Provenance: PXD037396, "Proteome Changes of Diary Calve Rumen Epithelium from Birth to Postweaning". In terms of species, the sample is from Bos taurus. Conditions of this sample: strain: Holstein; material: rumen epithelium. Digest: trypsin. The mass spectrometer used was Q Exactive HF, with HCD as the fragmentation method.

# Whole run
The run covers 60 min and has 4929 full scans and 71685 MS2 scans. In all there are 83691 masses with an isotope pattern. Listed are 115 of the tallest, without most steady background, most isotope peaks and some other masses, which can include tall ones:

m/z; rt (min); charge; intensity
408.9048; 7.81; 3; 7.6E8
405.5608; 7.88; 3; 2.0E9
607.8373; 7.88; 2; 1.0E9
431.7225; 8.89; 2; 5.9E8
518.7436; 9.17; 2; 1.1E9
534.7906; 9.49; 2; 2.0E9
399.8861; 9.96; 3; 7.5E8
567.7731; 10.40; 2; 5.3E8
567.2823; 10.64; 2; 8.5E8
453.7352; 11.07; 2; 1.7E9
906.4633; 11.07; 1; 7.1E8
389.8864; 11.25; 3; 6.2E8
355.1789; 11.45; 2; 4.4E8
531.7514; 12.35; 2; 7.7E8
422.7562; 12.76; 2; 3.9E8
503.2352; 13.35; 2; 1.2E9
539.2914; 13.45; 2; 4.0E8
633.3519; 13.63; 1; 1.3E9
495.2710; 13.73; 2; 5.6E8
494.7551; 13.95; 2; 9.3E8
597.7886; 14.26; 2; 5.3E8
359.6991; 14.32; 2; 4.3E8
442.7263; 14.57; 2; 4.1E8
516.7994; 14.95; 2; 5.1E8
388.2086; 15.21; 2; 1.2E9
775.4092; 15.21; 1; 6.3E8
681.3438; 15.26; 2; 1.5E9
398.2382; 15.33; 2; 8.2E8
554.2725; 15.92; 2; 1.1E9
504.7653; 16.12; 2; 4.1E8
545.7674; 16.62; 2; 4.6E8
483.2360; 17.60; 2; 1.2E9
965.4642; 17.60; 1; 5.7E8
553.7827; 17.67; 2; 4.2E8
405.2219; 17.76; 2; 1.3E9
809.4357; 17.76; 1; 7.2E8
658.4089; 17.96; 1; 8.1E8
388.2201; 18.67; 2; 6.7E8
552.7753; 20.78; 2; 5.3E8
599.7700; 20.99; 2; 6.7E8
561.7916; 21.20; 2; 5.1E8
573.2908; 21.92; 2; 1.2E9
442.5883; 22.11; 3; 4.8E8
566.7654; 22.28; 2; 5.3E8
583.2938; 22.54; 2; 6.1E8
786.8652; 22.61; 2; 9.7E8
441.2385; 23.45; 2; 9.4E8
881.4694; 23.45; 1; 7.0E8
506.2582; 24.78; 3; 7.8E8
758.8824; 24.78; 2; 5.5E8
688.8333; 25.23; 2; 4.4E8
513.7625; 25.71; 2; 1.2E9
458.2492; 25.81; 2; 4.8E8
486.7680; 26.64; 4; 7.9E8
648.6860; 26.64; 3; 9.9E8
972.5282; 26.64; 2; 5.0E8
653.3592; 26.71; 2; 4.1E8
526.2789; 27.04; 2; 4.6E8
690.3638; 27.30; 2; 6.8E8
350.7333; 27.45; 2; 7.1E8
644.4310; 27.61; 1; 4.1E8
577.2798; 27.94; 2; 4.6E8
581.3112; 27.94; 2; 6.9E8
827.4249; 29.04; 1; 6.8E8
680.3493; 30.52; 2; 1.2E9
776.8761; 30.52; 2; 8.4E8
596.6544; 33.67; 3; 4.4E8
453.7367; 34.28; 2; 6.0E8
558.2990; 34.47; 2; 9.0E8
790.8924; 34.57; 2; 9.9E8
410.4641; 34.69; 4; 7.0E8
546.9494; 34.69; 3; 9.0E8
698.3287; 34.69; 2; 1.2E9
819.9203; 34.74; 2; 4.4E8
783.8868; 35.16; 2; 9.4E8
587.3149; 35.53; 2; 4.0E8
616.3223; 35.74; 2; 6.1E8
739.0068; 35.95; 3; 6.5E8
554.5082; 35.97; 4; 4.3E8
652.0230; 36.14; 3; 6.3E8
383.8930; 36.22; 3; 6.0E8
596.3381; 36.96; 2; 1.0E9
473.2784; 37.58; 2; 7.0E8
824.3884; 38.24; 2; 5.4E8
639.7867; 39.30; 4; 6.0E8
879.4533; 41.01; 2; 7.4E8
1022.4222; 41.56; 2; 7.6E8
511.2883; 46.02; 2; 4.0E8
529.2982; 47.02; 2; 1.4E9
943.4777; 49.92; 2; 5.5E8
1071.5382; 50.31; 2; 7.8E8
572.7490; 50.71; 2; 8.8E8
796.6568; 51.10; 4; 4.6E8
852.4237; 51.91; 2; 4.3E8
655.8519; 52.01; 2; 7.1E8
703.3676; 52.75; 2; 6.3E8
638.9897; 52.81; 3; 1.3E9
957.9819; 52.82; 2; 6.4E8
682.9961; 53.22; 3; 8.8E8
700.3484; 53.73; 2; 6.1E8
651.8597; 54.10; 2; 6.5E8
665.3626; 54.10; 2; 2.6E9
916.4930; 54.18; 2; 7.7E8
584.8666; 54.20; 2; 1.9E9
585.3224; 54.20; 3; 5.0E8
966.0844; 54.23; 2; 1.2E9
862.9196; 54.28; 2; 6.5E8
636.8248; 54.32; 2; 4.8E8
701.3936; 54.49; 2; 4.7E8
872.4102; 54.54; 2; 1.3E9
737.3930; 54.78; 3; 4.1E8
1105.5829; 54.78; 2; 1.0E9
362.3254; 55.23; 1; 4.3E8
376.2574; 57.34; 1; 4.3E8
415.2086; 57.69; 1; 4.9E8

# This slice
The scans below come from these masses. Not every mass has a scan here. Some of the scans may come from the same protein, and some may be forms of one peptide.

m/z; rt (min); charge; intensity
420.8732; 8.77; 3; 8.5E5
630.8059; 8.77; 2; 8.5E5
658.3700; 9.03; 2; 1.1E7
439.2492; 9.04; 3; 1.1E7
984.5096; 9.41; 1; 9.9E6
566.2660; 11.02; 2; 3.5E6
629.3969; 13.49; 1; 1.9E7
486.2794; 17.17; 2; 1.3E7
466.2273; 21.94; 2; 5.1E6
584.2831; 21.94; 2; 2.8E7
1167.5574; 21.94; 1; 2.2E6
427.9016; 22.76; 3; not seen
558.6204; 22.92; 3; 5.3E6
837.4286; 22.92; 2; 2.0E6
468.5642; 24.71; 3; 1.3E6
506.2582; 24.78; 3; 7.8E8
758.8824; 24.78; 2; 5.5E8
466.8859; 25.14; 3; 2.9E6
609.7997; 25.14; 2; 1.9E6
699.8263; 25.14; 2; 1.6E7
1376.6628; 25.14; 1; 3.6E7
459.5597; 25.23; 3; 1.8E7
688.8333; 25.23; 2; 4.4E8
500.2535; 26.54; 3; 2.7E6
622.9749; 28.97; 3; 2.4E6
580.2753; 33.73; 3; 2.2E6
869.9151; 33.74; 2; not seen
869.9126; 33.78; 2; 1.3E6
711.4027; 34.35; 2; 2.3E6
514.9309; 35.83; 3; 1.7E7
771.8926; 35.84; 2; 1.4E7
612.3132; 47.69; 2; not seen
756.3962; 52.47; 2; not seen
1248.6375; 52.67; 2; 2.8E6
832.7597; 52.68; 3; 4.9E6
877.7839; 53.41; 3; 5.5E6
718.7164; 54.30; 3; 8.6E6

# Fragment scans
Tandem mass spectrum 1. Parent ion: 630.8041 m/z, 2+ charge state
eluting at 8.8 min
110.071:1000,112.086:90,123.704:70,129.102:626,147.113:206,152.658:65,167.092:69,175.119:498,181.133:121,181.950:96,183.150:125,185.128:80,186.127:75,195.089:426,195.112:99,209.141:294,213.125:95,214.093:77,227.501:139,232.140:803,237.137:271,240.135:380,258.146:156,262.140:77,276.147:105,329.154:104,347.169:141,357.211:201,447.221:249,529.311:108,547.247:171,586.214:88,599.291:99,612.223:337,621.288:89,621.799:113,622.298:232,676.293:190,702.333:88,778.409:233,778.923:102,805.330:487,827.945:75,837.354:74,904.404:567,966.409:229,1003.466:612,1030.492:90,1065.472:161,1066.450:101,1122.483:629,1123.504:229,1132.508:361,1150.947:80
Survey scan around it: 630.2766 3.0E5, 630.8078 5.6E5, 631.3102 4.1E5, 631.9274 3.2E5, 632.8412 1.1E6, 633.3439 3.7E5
Peak assignments: 175.12 y1, 232.14 y2, 347.17 y3, 547.25 y5, 676.29 y6, 805.33 y7, 904.40 y8, 1003.47 y9, 1132.51 y10, 258.15 b2, 357.21 b3, 329.15 y3-H2O, 240.14 b2-H2O, 621.80 parent-H2O(2+), 622.30 parent-NH3(2+), 112.09 imm R-NH3
Top hit: KEVVEEAEN(+0.98)GR (prob. 99%)

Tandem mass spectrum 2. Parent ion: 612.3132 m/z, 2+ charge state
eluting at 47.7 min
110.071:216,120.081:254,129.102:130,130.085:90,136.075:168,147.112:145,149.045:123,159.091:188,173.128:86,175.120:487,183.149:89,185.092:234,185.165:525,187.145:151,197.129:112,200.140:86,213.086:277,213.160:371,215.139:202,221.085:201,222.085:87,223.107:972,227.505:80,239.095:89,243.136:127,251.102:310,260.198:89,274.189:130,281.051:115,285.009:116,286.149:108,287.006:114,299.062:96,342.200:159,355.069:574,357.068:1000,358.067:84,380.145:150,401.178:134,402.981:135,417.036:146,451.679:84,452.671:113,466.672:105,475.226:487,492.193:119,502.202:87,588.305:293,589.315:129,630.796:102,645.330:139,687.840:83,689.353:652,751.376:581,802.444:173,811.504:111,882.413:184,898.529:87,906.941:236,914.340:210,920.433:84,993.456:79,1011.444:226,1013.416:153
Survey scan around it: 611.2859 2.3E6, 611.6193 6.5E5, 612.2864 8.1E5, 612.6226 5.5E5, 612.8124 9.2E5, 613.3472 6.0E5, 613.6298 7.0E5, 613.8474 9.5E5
Peak assignments: 147.11 y1, 260.20 y2, 751.38 y6, 882.41 y7, 1011.44 y8, 213.16 b2, 342.20 b3, 129.10 y1-H2O, 130.09 y1-NH3, 993.46 y8-H2O, 185.17 a2, 120.08 imm F
Top hit: VLEMPSC(+57.02)FLK (prob. 99%)

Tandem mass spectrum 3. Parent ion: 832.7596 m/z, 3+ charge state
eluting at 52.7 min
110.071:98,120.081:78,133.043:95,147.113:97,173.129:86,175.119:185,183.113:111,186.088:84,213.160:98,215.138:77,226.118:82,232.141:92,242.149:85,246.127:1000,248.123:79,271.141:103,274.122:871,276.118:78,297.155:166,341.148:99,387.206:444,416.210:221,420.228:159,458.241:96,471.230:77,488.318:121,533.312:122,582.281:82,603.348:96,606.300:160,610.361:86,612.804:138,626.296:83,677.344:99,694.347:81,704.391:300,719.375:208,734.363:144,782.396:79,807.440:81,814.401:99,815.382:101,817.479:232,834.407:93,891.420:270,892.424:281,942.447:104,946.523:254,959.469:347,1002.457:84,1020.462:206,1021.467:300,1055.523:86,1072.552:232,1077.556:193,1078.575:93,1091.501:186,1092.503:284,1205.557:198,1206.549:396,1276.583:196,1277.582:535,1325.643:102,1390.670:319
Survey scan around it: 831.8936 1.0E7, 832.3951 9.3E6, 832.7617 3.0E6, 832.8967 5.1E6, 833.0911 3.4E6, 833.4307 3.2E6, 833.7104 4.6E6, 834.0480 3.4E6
Peak assignments: 175.12 y1, 606.30 y6, 677.34 y7, 734.36 y8, 416.21 y9(2+), 959.47 y10, 1072.55 y11, 610.36 b6, 782.40 b8, 1055.52 b10, 1325.64 b13, 814.40 y9-NH3, 942.45 y10-NH3, 471.23 y10-H2O(2+), 183.11 b2-H2O, 173.13 a2, 133.04 imm C(cam)
Top hit: LSPAQLGDIC(+57.02)VGNVLQPGAGATMAR (prob. 90%)
Further peaks fit a co-eluting peptide: C(+57.02)LLANAEGDGELC(+57.02)IK (2+, m/z 831.90): 147.11 y1, 274.12 b2, 387.21 b3, 420.23 y3, 458.24 b4, 533.31 y4, 719.38 y6, 891.42 y8, 1020.46 y9, 1091.50 y10, 1276.58 y12

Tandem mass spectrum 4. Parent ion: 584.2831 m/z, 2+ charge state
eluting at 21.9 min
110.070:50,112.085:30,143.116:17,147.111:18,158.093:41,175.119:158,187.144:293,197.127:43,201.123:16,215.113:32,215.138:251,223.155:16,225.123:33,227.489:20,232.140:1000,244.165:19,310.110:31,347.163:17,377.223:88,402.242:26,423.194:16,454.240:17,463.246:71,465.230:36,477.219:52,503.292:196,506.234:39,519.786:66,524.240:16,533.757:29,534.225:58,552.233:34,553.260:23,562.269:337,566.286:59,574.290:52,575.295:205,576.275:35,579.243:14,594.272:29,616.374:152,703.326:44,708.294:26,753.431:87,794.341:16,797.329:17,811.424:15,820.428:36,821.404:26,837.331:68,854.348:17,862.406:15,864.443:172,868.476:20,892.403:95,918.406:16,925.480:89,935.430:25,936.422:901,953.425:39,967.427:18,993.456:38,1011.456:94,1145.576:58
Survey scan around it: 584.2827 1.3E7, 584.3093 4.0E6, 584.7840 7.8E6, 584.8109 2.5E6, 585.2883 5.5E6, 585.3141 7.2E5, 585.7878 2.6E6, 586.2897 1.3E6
Peak assignments: 175.12 y1, 232.14 y2, 347.16 y3, 574.29 y5, 703.33 y6, 854.35 y7, 953.43 y8, 477.22 y8(2+), 533.76 y9(2+), 215.14 b2, 465.23 b4, 594.27 b5, 821.40 b7, 936.42 b8, 993.46 b9, 158.09 y1-NH3, 215.11 y2-NH3, 837.33 y7-NH3, 935.43 y8-H2O, 197.13 b2-H2O, 576.28 b5-H2O, 918.41 b8-H2O, 187.14 a2, 112.09 imm R-NH3
Top hit: TIVEEVQDGR with a sodium ion in place of a proton (+21.982 Da) (unlocalised) (prob. 90%)

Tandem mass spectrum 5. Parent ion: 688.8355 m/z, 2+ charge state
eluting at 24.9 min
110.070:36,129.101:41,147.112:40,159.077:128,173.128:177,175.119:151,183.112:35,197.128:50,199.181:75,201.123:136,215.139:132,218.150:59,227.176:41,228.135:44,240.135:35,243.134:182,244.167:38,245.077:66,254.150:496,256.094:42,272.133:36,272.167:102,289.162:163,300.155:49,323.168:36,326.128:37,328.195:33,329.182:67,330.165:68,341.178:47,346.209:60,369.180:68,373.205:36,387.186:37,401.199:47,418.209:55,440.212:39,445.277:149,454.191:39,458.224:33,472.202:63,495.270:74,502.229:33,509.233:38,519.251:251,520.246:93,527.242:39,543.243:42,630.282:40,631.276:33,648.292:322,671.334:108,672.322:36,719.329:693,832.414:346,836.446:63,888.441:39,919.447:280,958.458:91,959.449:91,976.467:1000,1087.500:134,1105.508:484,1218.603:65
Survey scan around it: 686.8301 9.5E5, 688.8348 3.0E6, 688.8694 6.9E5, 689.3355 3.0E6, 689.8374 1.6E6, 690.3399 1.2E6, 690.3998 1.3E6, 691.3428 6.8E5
Peak assignments: 175.12 y1, 289.16 y2, 519.25 y4, 648.29 y5, 719.33 y6, 832.41 y7, 919.45 y8, 976.47 y9, 1105.51 y10, 1218.60 y11, 159.08 b2, 401.20 b4, 458.22 b5, 272.13 y2-NH3, 502.23 y4-NH3, 630.28 y5-H2O, 958.46 y9-H2O, 1087.50 y10-H2O, 254.15 b3-H2O, 440.21 b5-H2O, 527.24 b6-H2O, 244.17 a3, 373.21 a4, 173.13 int(SL-CO), 183.11 int(SL-H2O), 201.12 int(SL), 215.14 int(LE-CO), 243.13 int(LE), 300.16 int(LEG), 329.18 int(GSLA), 330.17 int(SLE), 387.19 int(SLEG)
Top hit: ASLEGSLAETENR (prob. 99%)

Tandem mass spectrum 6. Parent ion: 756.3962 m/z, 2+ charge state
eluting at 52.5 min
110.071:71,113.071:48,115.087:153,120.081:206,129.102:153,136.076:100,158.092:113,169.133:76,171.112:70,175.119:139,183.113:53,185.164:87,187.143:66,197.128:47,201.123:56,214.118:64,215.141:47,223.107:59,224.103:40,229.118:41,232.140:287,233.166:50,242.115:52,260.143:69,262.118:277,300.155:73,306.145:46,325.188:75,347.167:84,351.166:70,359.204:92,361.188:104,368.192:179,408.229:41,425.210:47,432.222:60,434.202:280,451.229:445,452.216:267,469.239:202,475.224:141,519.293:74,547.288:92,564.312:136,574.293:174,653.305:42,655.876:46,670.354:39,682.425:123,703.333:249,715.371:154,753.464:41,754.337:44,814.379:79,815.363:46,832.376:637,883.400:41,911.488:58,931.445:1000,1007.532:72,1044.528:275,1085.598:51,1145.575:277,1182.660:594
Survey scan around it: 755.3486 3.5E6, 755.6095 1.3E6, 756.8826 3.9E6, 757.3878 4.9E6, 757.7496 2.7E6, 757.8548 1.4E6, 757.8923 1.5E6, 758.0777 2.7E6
Relative to scan 4, the neutral mass is about 344.23 Da heavier. Shared peaks include that scan's y1, y2, y3, y5 and y6.
Peak assignments: 175.12 y1, 232.14 y2, 347.17 y3, 475.22 y4, 574.29 y5, 703.33 y6, 832.38 y7, 931.45 y8, 1044.53 y9, 1145.58 y10, 158.09 y1-NH3, 451.23 b4-NH3, 564.31 b5-NH3, 183.11 a2, 201.12 int(VE-CO), 229.12 int(VE)
Top hit: (-17.03)-QVRTIVEEVQDGR (prob. 99%)

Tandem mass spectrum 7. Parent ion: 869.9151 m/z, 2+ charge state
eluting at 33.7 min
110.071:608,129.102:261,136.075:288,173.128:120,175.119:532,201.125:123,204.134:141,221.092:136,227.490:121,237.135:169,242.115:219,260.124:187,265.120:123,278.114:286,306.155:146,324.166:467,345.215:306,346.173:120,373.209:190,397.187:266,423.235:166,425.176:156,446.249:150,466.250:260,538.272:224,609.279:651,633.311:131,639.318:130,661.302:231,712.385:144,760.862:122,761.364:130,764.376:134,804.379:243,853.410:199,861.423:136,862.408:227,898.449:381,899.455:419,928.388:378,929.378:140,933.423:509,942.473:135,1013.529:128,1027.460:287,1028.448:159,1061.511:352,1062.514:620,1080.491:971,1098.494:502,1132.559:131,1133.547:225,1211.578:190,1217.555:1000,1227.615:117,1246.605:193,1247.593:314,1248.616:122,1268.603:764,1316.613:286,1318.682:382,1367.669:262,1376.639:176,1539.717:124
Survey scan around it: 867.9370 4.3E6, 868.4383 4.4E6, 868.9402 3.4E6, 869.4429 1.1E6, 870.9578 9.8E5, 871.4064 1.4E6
Peak assignments: 175.12 y1, 466.25 y4, 712.39 y6, 898.45 y8, 1061.51 y9, 1132.56 y10, 1246.61 y11, 201.13 b2, 760.86 y13-H2O(2+), 346.17 b3-H2O, 173.13 a2, 110.07 imm H, 136.08 imm Y, 761.36 y13-H2O(2+)+i, 899.46 y8+i
Top hit: VTYENAYGEFVGPHR (prob. 99%)

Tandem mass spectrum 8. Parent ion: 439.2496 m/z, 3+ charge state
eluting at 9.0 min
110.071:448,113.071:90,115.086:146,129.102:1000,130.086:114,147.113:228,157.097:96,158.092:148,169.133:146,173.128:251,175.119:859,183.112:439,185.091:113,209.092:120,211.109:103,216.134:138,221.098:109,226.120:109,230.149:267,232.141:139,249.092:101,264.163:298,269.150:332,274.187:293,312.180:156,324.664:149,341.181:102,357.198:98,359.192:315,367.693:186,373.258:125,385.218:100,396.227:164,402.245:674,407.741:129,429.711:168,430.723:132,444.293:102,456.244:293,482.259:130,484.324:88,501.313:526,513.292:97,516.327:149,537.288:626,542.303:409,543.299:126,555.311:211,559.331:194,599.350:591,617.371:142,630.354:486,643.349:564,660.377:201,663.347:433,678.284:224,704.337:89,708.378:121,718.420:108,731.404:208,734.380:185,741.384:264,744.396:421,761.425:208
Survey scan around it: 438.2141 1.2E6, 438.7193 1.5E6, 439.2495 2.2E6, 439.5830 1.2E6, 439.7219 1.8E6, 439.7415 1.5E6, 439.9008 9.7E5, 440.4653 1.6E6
Peak assignments: 175.12 y1, 274.19 y2, 402.25 y3, 559.33 y4, 660.38 y5, 761.43 y6, 230.15 b2, 359.19 b3, 456.24 b4, 555.31 b5, 158.09 y1-NH3, 385.22 y3-NH3, 542.30 y4-NH3, 643.35 y5-NH3, 744.40 y6-NH3, 341.18 b3-H2O
Top hit: TKEPVTTR(+0.98)QVR (prob. 90%)

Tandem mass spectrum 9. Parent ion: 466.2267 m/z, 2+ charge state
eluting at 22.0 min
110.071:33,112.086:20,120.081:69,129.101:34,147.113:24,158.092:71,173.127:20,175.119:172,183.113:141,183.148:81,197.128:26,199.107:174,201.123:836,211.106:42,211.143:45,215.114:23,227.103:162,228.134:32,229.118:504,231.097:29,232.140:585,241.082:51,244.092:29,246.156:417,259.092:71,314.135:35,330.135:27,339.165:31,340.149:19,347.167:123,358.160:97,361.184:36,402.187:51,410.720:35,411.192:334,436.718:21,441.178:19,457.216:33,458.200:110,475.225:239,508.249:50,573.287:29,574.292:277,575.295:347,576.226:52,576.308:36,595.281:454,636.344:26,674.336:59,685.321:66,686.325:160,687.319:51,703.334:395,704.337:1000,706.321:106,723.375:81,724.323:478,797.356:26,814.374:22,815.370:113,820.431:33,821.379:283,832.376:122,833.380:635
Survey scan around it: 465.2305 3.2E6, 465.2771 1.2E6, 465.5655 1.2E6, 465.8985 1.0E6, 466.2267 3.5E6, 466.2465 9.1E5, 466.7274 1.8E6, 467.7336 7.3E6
Relative to scan 4, the neutral mass is about 236.11 Da lighter. The two peak together, so the shorter may have broken off the longer in the ion source. Shared peaks include that scan's y1, y2, y3, y5 and y6. Moved by the same mass: scan 4's b4 to 229.12 (b2 here), b5 to 358.16 (b3 here).
Peak assignments: 175.12 y1, 232.14 y2, 347.17 y3, 475.23 y4, 574.29 y5, 703.33 y6, 832.38 y7, 229.12 b2, 358.16 b3, 158.09 y1-NH3, 215.11 y2-NH3, 457.22 y4-H2O, 458.20 y4-NH3, 685.32 y6-H2O, 814.37 y7-H2O, 211.11 b2-H2O, 340.15 b3-H2O, 201.12 a2, 112.09 imm R-NH3
Top hit: VEEVQDGR (prob. 99%)

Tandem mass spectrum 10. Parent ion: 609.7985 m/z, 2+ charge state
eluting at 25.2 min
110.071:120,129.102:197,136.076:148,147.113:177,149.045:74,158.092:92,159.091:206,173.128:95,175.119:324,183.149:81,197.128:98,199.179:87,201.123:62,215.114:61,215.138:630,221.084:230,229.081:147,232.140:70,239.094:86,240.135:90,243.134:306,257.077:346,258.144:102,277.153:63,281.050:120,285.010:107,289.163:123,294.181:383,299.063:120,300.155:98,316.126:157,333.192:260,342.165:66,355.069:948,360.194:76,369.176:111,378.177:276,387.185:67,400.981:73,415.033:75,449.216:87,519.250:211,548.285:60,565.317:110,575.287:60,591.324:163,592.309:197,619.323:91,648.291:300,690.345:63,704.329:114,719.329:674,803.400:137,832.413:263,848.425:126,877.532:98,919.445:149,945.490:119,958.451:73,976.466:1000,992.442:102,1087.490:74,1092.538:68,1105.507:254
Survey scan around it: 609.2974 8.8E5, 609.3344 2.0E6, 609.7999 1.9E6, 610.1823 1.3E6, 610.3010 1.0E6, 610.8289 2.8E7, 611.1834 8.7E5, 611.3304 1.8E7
Compared with scan 5, this peptide measures about 158.07 Da lighter. Recurring here: that scan's y2, y4, y5, y6, y7, y8, y9 and y10. Shifted by that mass: that scan's b5 to 300.16 (b3 here).
Peak assignments: 175.12 y1, 289.16 y2, 519.25 y4, 648.29 y5, 719.33 y6, 832.41 y7, 919.45 y8, 976.47 y9, 1105.51 y10, 243.13 b2, 300.16 b3, 387.19 b4, 158.09 y1-NH3, 958.45 y9-H2O, 1087.49 y10-H2O, 369.18 b4-H2O, 215.14 a2, 173.13 int(SL-CO), 201.12 int(SL), 240.14 int(GSL-H2O), 258.14 int(GSL)
Top hit: LEGSLAETENR (prob. 99%)

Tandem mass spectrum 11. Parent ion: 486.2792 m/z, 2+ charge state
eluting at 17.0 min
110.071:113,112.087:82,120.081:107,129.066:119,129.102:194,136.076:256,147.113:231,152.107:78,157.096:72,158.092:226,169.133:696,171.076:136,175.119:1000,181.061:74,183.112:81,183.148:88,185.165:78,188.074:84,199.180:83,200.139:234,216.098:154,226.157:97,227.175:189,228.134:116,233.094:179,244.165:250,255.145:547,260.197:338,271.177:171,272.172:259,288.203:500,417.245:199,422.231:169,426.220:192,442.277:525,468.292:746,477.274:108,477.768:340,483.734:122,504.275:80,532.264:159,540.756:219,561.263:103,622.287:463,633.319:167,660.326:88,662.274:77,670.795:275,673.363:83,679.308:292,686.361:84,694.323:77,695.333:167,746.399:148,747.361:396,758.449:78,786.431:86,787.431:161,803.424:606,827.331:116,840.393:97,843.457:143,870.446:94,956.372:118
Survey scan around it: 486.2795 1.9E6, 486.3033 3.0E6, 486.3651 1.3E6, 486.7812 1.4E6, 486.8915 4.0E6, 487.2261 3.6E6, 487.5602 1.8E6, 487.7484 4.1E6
Peak assignments: no ion series assigned
Top hit: unassigned

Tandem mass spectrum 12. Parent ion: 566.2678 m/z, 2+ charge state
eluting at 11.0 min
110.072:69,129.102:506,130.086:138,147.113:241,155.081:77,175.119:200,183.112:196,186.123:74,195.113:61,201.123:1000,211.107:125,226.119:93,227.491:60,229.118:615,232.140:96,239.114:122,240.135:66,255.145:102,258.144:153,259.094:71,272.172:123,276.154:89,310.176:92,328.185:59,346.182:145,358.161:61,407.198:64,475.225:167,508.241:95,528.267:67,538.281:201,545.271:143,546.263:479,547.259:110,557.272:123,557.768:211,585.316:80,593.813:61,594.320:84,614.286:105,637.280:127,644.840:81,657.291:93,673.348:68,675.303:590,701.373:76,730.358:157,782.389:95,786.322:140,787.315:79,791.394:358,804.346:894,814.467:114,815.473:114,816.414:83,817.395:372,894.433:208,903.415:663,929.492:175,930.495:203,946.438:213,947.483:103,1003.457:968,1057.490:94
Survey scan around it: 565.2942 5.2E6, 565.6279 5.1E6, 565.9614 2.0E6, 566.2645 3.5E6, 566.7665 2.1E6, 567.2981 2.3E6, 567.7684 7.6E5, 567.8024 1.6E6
Peak assignments: 175.12 y1, 232.14 y2, 346.18 y3, 475.23 y4, 546.26 y5, 675.30 y6, 804.35 y7, 903.42 y8, 229.12 b2, 328.19 b3, 657.29 y6-H2O, 787.32 y7-NH3, 211.11 b2-H2O, 310.18 b3-H2O, 201.12 a2, 259.09 int(EE), 358.16 int(VEE)
Top hit: EVVEEAENGR (prob. 99%)
Further peaks fit a co-eluting peptide: KGESGQSWPR (2+, m/z 566.28): 186.12 b2, 272.17 y2, 730.36 y6, 817.40 y7, 946.44 y8, 1003.46 y9

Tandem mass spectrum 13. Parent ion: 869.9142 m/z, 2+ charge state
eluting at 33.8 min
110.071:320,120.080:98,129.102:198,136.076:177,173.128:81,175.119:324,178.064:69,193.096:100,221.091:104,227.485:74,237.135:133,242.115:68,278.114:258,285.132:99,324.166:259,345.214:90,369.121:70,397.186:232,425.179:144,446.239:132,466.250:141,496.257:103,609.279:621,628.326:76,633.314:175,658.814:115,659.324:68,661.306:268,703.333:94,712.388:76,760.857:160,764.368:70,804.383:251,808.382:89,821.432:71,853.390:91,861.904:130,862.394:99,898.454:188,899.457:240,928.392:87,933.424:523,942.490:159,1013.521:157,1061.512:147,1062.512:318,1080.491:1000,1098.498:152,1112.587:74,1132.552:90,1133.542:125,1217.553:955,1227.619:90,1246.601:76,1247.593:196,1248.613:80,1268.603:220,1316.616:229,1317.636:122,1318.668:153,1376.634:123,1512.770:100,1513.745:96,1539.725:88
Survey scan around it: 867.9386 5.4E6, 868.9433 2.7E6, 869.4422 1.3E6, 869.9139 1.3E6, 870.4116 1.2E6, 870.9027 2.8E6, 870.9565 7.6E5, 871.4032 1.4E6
Same precursor as scan 7 and at about the same time. Recurring here: scan 7's y1, y4, y6, y8, y9, y10 and y11.
Peak assignments: 175.12 y1, 466.25 y4, 712.39 y6, 898.45 y8, 1061.51 y9, 1132.55 y10, 1246.60 y11, 760.86 y13-H2O(2+), 173.13 a2, 110.07 imm H, 120.08 imm F, 136.08 imm Y
Top hit: VTYENAYGEFVGPHR (prob. 99%)
Further peaks fit a co-eluting peptide: VKGDLDVAGPNLEGDLK (2+, m/z 870.46): 628.33 b6, 942.49 y9, 1013.52 y10, 1112.59 y11, 1227.62 y12

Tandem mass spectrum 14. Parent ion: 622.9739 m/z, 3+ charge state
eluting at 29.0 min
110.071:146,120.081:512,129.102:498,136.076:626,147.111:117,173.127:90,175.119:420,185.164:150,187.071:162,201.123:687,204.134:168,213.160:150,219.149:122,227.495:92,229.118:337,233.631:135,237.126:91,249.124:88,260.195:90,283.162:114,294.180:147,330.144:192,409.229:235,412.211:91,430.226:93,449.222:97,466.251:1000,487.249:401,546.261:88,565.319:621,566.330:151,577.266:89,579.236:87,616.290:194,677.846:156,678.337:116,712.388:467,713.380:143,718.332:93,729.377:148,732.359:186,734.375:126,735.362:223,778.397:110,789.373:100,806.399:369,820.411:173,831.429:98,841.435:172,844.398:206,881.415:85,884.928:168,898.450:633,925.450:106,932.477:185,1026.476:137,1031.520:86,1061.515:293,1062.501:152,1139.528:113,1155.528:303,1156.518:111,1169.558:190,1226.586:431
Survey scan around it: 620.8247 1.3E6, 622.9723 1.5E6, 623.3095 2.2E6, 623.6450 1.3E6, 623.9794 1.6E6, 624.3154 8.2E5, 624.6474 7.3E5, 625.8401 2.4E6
Relative to scan 7, the neutral mass is about 128.08 Da heavier. Recurring here: that scan's y1, y4, y6, y8 and y9.
Peak assignments: 175.12 y1, 409.23 y3, 466.25 y4, 233.63 y4(2+), 565.32 y5, 283.16 y5(2+), 712.39 y6, 841.44 y7, 898.45 y8, 1061.52 y9, 735.36 b6, 806.40 b7, 1026.48 b9, 1155.53 b10, 449.22 y4-NH3, 412.21 y7-H2O(2+), 881.42 y8-NH3, 718.33 b6-NH3, 789.37 b7-NH3, 173.13 int(VT-CO), 187.07 int(GE), 201.12 int(VT), 110.07 imm H, 120.08 imm F, 136.08 imm Y
Top hit: KVTYENAYGEFVGPHR (prob. 99%)

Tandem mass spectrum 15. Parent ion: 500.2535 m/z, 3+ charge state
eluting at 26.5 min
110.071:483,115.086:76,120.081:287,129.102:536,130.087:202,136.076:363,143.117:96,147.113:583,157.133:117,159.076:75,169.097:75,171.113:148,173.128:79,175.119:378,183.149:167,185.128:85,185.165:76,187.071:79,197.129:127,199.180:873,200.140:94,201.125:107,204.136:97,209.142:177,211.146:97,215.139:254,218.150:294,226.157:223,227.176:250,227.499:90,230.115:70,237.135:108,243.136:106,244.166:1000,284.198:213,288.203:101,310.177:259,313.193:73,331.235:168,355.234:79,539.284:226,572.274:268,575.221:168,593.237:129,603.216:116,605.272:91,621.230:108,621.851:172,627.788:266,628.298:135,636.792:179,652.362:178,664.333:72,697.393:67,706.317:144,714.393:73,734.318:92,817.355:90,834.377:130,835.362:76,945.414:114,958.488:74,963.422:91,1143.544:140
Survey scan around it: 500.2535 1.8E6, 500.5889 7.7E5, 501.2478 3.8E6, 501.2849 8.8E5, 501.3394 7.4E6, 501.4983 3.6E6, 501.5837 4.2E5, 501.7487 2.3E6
Peak assignments: 147.11 y1, 310.18 y2, 539.28 y4, 652.36 y5, 1143.54 y10, 572.27 y10(2+), 636.79 y11(2+), 227.18 b2, 129.10 y1-H2O, 130.09 y1-NH3, 627.79 y11-H2O(2+), 199.18 a2, 110.07 imm H, 136.08 imm Y
Top hit: LLEGED(-18.01)AHLTQYK (prob. 50%); LLEGE(-18.01)DAHLTQYK (prob. 35%); something unlisted (prob. 15%)

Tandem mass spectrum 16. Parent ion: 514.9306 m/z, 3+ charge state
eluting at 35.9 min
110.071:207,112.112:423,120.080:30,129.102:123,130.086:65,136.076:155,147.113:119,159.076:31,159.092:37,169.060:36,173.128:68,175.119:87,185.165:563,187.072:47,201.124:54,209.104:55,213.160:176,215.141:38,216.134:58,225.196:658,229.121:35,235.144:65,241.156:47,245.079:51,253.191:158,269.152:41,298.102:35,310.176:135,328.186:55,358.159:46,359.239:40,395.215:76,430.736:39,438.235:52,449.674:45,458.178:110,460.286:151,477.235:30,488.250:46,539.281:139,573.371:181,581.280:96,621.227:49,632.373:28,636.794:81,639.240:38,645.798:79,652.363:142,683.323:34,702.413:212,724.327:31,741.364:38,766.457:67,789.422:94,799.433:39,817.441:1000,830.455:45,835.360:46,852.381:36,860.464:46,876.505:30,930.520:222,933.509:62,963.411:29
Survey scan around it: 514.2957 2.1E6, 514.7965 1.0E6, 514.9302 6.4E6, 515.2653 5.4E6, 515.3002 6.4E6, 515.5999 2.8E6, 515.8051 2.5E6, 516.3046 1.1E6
Peak assignments: 147.11 y1, 310.18 y2, 438.24 y3, 539.28 y4, 652.36 y5, 789.42 y6, 395.22 y6(2+), 860.46 y7, 430.74 y7(2+), 488.25 y8(2+), 581.28 y10(2+), 645.80 y11(2+), 253.19 b2, 683.32 b6, 129.10 y1-H2O, 130.09 y1-NH3, 636.79 y11-H2O(2+), 112.11 a1, 225.20 a2, 110.07 imm H, 136.08 imm Y
Top hit: (+26.02)-LLEGEDAHLTQYK (prob. 85%); something unlisted (prob. 15%)

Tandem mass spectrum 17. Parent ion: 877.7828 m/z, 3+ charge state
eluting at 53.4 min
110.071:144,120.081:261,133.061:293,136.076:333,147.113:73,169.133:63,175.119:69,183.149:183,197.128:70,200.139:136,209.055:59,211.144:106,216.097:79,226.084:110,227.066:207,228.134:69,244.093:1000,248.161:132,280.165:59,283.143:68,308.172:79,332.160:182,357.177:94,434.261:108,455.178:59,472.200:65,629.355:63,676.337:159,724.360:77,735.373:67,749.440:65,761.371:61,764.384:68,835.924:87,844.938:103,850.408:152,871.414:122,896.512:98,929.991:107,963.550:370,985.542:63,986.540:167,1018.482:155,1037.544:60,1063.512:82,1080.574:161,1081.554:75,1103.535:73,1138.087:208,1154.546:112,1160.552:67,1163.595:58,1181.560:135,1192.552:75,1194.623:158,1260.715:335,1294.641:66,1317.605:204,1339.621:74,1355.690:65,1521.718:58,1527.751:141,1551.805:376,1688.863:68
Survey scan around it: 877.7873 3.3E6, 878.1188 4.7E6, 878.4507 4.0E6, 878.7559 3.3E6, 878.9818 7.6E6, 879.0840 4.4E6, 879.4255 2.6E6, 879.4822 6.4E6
Peak assignments: 147.11 y1, 248.16 y2, 434.26 y4, 749.44 y7, 896.51 y8, 1355.69 y12, 1551.81 y14, 1688.86 y15, 844.94 y15(2+), 929.99 y17(2+), 986.54 y18(2+), 1080.57 y20(2+), 1138.09 y21(2+), 1194.62 y22(2+), 244.09 b2, 357.18 b3, 472.20 b4, 835.92 y15-H2O(2+), 226.08 b2-H2O, 227.07 b2-NH3, 455.18 b4-NH3, 1063.51 b10-NH3, 1160.55 b11-NH3, 216.10 a2, 169.13 int(PV-CO), 197.13 int(PV), 308.17 int(GIH), 110.07 imm H, 120.08 imm F
Top hit: DQLDSTIGIHPVC(+57.02)AEVFTTLSVTK (prob. 99%)
Further peaks fit a co-eluting peptide: LPSTGEGTQFYLFENVDNAQQFK (3+, m/z 878.42): 211.14 b2, 850.41 y7, 871.41 b9, 1018.48 b10, 1294.64 b12, 1339.62 y11

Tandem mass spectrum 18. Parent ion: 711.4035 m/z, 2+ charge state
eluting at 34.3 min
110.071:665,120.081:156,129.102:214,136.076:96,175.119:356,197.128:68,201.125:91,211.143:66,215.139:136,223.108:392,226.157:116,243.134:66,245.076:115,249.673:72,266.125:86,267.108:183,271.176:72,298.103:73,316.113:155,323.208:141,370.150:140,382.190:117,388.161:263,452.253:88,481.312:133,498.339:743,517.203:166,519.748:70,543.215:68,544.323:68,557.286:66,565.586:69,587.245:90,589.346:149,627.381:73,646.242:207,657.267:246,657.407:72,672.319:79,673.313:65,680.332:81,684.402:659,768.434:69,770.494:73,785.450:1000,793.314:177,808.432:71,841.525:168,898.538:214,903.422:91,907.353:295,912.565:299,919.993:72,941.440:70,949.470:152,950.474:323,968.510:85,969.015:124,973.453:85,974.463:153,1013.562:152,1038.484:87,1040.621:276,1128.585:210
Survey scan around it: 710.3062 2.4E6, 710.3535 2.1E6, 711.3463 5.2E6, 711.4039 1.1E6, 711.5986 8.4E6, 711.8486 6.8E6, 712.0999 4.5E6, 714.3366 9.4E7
Peak assignments: 175.12 y1, 544.32 y5, 657.41 y6, 770.49 y7, 841.53 y8, 912.57 y9, 1040.62 y10, 589.35 y11(2+), 382.19 b3, 271.18 y2-NH3, 110.07 imm H
Top hit: LMHQAALLGQALR (prob. 99%)
Further peaks fit a co-eluting peptide: SYHEEFNPPKEPMKDDITGEPLIR (4+, m/z 711.35): 388.16 b3, 498.34 y4, 517.20 b4, 627.38 y5, 684.40 y6, 785.45 y7, 793.31 b6, 898.54 y8, 1013.56 y9, 1128.59 y10

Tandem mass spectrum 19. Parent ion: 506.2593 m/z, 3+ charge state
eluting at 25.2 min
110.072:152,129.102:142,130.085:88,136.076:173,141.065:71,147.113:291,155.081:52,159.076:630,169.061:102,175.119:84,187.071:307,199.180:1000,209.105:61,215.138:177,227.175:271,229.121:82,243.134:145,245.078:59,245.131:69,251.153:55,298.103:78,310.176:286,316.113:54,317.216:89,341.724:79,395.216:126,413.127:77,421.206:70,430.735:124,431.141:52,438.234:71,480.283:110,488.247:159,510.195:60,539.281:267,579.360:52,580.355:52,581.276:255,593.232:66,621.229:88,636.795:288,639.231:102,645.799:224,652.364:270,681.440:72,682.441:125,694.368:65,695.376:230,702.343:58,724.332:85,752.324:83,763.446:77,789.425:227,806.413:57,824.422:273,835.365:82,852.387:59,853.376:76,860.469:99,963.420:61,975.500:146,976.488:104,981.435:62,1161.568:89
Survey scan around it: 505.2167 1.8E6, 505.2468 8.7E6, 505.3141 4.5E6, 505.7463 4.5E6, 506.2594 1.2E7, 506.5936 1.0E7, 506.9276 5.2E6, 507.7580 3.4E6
Compared with scan 16, this peptide measures about 26.01 Da lighter. Shared peaks include that scan's y5, y6, y6(2+), y7, y7(2+), y8(2+), y10(2+) and y11(2+). Moved by the same mass: that scan's b2 to 227.18.
Peak assignments: 147.11 y1, 310.18 y2, 438.23 y3, 539.28 y4, 652.36 y5, 789.43 y6, 395.22 y6(2+), 860.47 y7, 430.74 y7(2+), 488.25 y8(2+), 581.28 y10(2+), 645.80 y11(2+), 702.34 y12(2+), 227.18 b2, 129.10 y1-H2O, 130.09 y1-NH3, 421.21 y3-NH3, 636.80 y11-H2O(2+), 199.18 a2, 209.11 int(AH), 215.14 int(LT), 243.13 int(LE), 245.08 int(ED), 110.07 imm H, 136.08 imm Y
Top hit: LLEGEDAHLTQYK (prob. 99%)
Further peaks fit a co-eluting peptide: DAEDVYGLK (2+, m/z 505.25): 187.07 b2, 316.11 b3, 317.22 y3, 431.14 b4, 480.28 y4

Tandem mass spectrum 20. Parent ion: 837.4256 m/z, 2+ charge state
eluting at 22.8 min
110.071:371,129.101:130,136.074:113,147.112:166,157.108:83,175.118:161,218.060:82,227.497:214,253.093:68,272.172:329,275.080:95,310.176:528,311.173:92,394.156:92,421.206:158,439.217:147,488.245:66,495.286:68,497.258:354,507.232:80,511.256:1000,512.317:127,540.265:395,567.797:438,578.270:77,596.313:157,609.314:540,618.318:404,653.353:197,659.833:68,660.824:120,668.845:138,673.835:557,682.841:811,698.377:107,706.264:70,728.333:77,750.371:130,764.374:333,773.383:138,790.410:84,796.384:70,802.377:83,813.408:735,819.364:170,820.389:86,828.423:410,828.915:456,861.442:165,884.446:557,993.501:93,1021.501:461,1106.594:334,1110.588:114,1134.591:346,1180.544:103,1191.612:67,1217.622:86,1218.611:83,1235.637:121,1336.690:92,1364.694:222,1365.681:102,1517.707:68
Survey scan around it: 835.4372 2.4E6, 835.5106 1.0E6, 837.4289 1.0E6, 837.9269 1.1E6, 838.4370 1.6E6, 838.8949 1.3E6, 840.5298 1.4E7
Peak assignments: 147.11 y1, 310.18 y2, 439.22 y3, 540.27 y4, 653.35 y5, 790.41 y6, 861.44 y7, 512.32 b4, 698.38 b6, 813.41 b7, 884.45 b8, 1021.50 b9, 511.26 b9(2+), 1134.59 b10, 567.80 b10(2+), 1235.64 b11, 618.32 b11(2+), 1364.69 b12, 682.84 b12(2+), 764.37 b13(2+), 129.10 y1-H2O, 421.21 y3-H2O, 773.38 y6-NH3, 750.37 y13-H2O(2+), 495.29 b4-NH3, 796.38 b7-NH3, 1217.62 b11-H2O, 1218.61 b11-NH3, 609.31 b11-H2O(2+), 673.84 b12-H2O(2+), 1106.59 a10, 1336.69 a12, 828.42 parent-H2O(2+), 828.92 parent-NH3(2+), 110.07 imm H, 136.07 imm Y
Top hit: RLLEGEDAHLTQ(+0.98)YK (prob. 99%)

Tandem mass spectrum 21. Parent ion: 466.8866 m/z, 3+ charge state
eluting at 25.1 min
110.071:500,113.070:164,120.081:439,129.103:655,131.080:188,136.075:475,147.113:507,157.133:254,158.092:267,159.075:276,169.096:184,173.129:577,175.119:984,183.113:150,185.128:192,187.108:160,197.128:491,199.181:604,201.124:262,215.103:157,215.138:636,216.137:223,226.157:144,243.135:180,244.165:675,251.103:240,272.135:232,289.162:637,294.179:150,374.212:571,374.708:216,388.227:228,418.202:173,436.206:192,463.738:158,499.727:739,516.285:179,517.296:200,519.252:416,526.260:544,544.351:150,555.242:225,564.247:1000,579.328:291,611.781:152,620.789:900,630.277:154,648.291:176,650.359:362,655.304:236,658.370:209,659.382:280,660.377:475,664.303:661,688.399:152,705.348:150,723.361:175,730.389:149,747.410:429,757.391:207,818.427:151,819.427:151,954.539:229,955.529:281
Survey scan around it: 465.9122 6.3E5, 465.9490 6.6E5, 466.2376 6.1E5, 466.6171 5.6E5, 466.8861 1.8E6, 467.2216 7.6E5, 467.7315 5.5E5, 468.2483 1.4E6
Against scan 5, the neutral mass is about 21.98 Da heavier. Shared peaks include that scan's b2, y1, y2, y4 and y5.
Peak assignments: 175.12 y1, 289.16 y2, 418.20 y3, 519.25 y4, 648.29 y5, 564.25 y10(2+), 620.79 y11(2+), 664.30 y12(2+), 159.08 b2, 158.09 y1-NH3, 272.14 y2-NH3, 630.28 y5-H2O, 555.24 y10-H2O(2+), 611.78 y11-H2O(2+), 655.30 y12-H2O(2+), 131.08 a2, 244.17 a3
Top hit: ASLEGSLAETENR and a sodium ion in place of a proton (+21.982 Da), position not fixed by the fragments (prob. 90%)

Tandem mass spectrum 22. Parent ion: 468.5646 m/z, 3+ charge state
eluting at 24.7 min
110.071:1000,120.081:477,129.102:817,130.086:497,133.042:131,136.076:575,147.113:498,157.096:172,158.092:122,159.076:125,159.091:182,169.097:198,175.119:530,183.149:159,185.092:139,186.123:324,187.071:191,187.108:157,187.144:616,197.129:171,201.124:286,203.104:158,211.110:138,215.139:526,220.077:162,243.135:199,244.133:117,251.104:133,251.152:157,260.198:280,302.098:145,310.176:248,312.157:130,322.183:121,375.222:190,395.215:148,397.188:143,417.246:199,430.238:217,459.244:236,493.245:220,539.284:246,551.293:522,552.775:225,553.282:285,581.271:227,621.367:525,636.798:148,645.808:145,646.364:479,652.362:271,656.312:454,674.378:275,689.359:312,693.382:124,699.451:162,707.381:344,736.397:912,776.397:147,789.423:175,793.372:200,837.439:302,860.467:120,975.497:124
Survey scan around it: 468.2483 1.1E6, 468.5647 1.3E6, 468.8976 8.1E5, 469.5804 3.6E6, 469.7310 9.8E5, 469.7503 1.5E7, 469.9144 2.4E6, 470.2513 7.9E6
Against scan 19, the neutral mass is about 113.08 Da lighter. Shared peaks include that scan's y2, y4, y5, y6, y6(2+), y7, y10(2+) and y11(2+).
Peak assignments: 147.11 y1, 310.18 y2, 539.28 y4, 652.36 y5, 789.42 y6, 395.22 y6(2+), 860.47 y7, 975.50 y8, 552.78 y9(2+), 581.27 y10(2+), 645.81 y11(2+), 243.14 b2, 129.10 y1-H2O, 130.09 y1-NH3, 211.11 y3-NH3(2+), 636.80 y11-H2O(2+), 215.14 a2, 302.10 int(GED), 110.07 imm H, 136.08 imm Y, 553.28 y9(2+)+i
Top hit: LEGEDAHLTQYK (prob. 99%)

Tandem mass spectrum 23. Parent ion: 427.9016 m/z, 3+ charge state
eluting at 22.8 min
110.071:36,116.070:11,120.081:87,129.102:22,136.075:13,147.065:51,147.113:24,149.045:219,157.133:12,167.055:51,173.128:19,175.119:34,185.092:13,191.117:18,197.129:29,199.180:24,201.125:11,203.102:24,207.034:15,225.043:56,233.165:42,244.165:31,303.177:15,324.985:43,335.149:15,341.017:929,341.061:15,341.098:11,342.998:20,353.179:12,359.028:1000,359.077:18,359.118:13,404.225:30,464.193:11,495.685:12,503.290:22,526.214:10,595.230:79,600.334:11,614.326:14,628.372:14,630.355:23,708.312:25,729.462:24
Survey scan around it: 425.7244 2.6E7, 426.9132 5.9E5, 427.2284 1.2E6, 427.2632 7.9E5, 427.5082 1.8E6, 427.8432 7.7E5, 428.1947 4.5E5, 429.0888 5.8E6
Peak assignments: 147.11 y1, 244.17 y2, 600.33 y5, 404.23 y10(3+), 129.10 y1-H2O, 191.12 a2, 110.07 imm H, 120.08 imm F
Top hit: AFVQHVLENPK (prob. 90%)

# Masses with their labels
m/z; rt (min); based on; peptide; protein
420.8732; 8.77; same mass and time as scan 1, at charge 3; KEVVEEAEN(+0.98)GR; PTMA
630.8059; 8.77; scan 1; KEVVEEAEN(+0.98)GR; PTMA
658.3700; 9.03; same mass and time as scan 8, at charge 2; TKEPVTTR(+0.98)QVR; KRT17 (or a close relative)
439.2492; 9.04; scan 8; TKEPVTTR(+0.98)QVR; KRT17 (or a close relative)
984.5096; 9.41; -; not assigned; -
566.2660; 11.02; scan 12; EVVEEAENGR; PTMA
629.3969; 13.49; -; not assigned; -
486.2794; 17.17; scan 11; not assigned; -
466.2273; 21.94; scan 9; VEEVQDGR; KRT17 (or a close relative)
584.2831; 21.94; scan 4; TIVEEVQDGR with a sodium ion in place of a proton (+21.982 Da) (unlocalised); KRT17 (or a close relative)
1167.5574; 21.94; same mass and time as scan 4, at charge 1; TIVEEVQDGR and a sodium ion in place of a proton (+21.982 Da), position not fixed by the fragments; KRT17 (or a close relative)
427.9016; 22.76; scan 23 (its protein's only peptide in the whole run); AFVQHVLENPK; GCNT3 (rests on one peptide)
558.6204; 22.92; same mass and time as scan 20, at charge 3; RLLEGEDAHLTQ(+0.98)YK; KRT17 (or a close relative)
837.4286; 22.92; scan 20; RLLEGEDAHLTQ(+0.98)YK; KRT17 (or a close relative)
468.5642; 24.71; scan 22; LEGEDAHLTQYK; KRT17 (or a close relative)
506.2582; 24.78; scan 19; LLEGEDAHLTQYK; KRT17 (or a close relative)
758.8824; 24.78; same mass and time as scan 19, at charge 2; LLEGEDAHLTQYK; KRT17 (or a close relative)
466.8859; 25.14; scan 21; ASLEGSLAETENR plus a sodium ion in place of a proton (+21.982 Da), site not determined; KRT17 (or a close relative)
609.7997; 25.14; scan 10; LEGSLAETENR; KRT17 (or a close relative)
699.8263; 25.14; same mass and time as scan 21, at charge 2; ASLEGSLAETENR, carrying a sodium ion in place of a proton (+21.982 Da) at an undetermined site; KRT17 (or a close relative)
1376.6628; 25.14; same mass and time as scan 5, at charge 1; ASLEGSLAETENR; KRT17 (or a close relative)
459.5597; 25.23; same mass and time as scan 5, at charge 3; ASLEGSLAETENR; KRT17 (or a close relative)
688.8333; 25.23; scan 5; ASLEGSLAETENR; KRT17 (or a close relative)
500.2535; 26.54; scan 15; LLEGED(-18.01)AHLTQYK (site uncertain); KRT17 (or a close relative)
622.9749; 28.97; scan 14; KVTYENAYGEFVGPHR; TXNRD1
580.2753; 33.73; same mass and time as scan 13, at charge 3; VTYENAYGEFVGPHR; TXNRD1
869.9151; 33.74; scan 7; VTYENAYGEFVGPHR; TXNRD1
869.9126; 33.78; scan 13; VTYENAYGEFVGPHR; TXNRD1
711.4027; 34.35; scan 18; LMHQAALLGQALR; TXNRD1
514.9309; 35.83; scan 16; (+26.02)-LLEGEDAHLTQYK; KRT17 (or a close relative)
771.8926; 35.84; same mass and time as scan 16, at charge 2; (+26.02)-LLEGEDAHLTQYK; KRT17 (or a close relative)
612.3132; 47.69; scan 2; VLEMPSC(+57.02)FLK; STAP2
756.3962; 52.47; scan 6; (-17.03)-QVRTIVEEVQDGR; KRT17 (or a close relative)
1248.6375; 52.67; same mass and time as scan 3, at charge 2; LSPAQLGDIC(+57.02)VGNVLQPGAGATMAR; ACAA1
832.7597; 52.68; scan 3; LSPAQLGDIC(+57.02)VGNVLQPGAGATMAR; ACAA1
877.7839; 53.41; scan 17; DQLDSTIGIHPVC(+57.02)AEVFTTLSVTK; TXNRD1
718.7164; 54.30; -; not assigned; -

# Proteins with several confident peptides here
- Scans 1 and 12: 2 peptides of Prothymosin alpha (PTMA, P01252). These scans cover residues 21-31 of its 110 residues.
- Scans 4, 5, 6, 8, 9, 10, 15, 16, 19, 20, 21 and 22: 9 peptides of Keratin, type I cytoskeletal 17 (KRT17, A1L595). These scans cover residues 330-342 and 394-428 of its 441 residues.
- Scans 7, 13, 14, 17 and 18: 4 peptides of Thioredoxin reductase 1, cytoplasmic (TXNRD1, O62768). These scans cover residues 69-81, 124-139 and 463-486 of its 499 residues.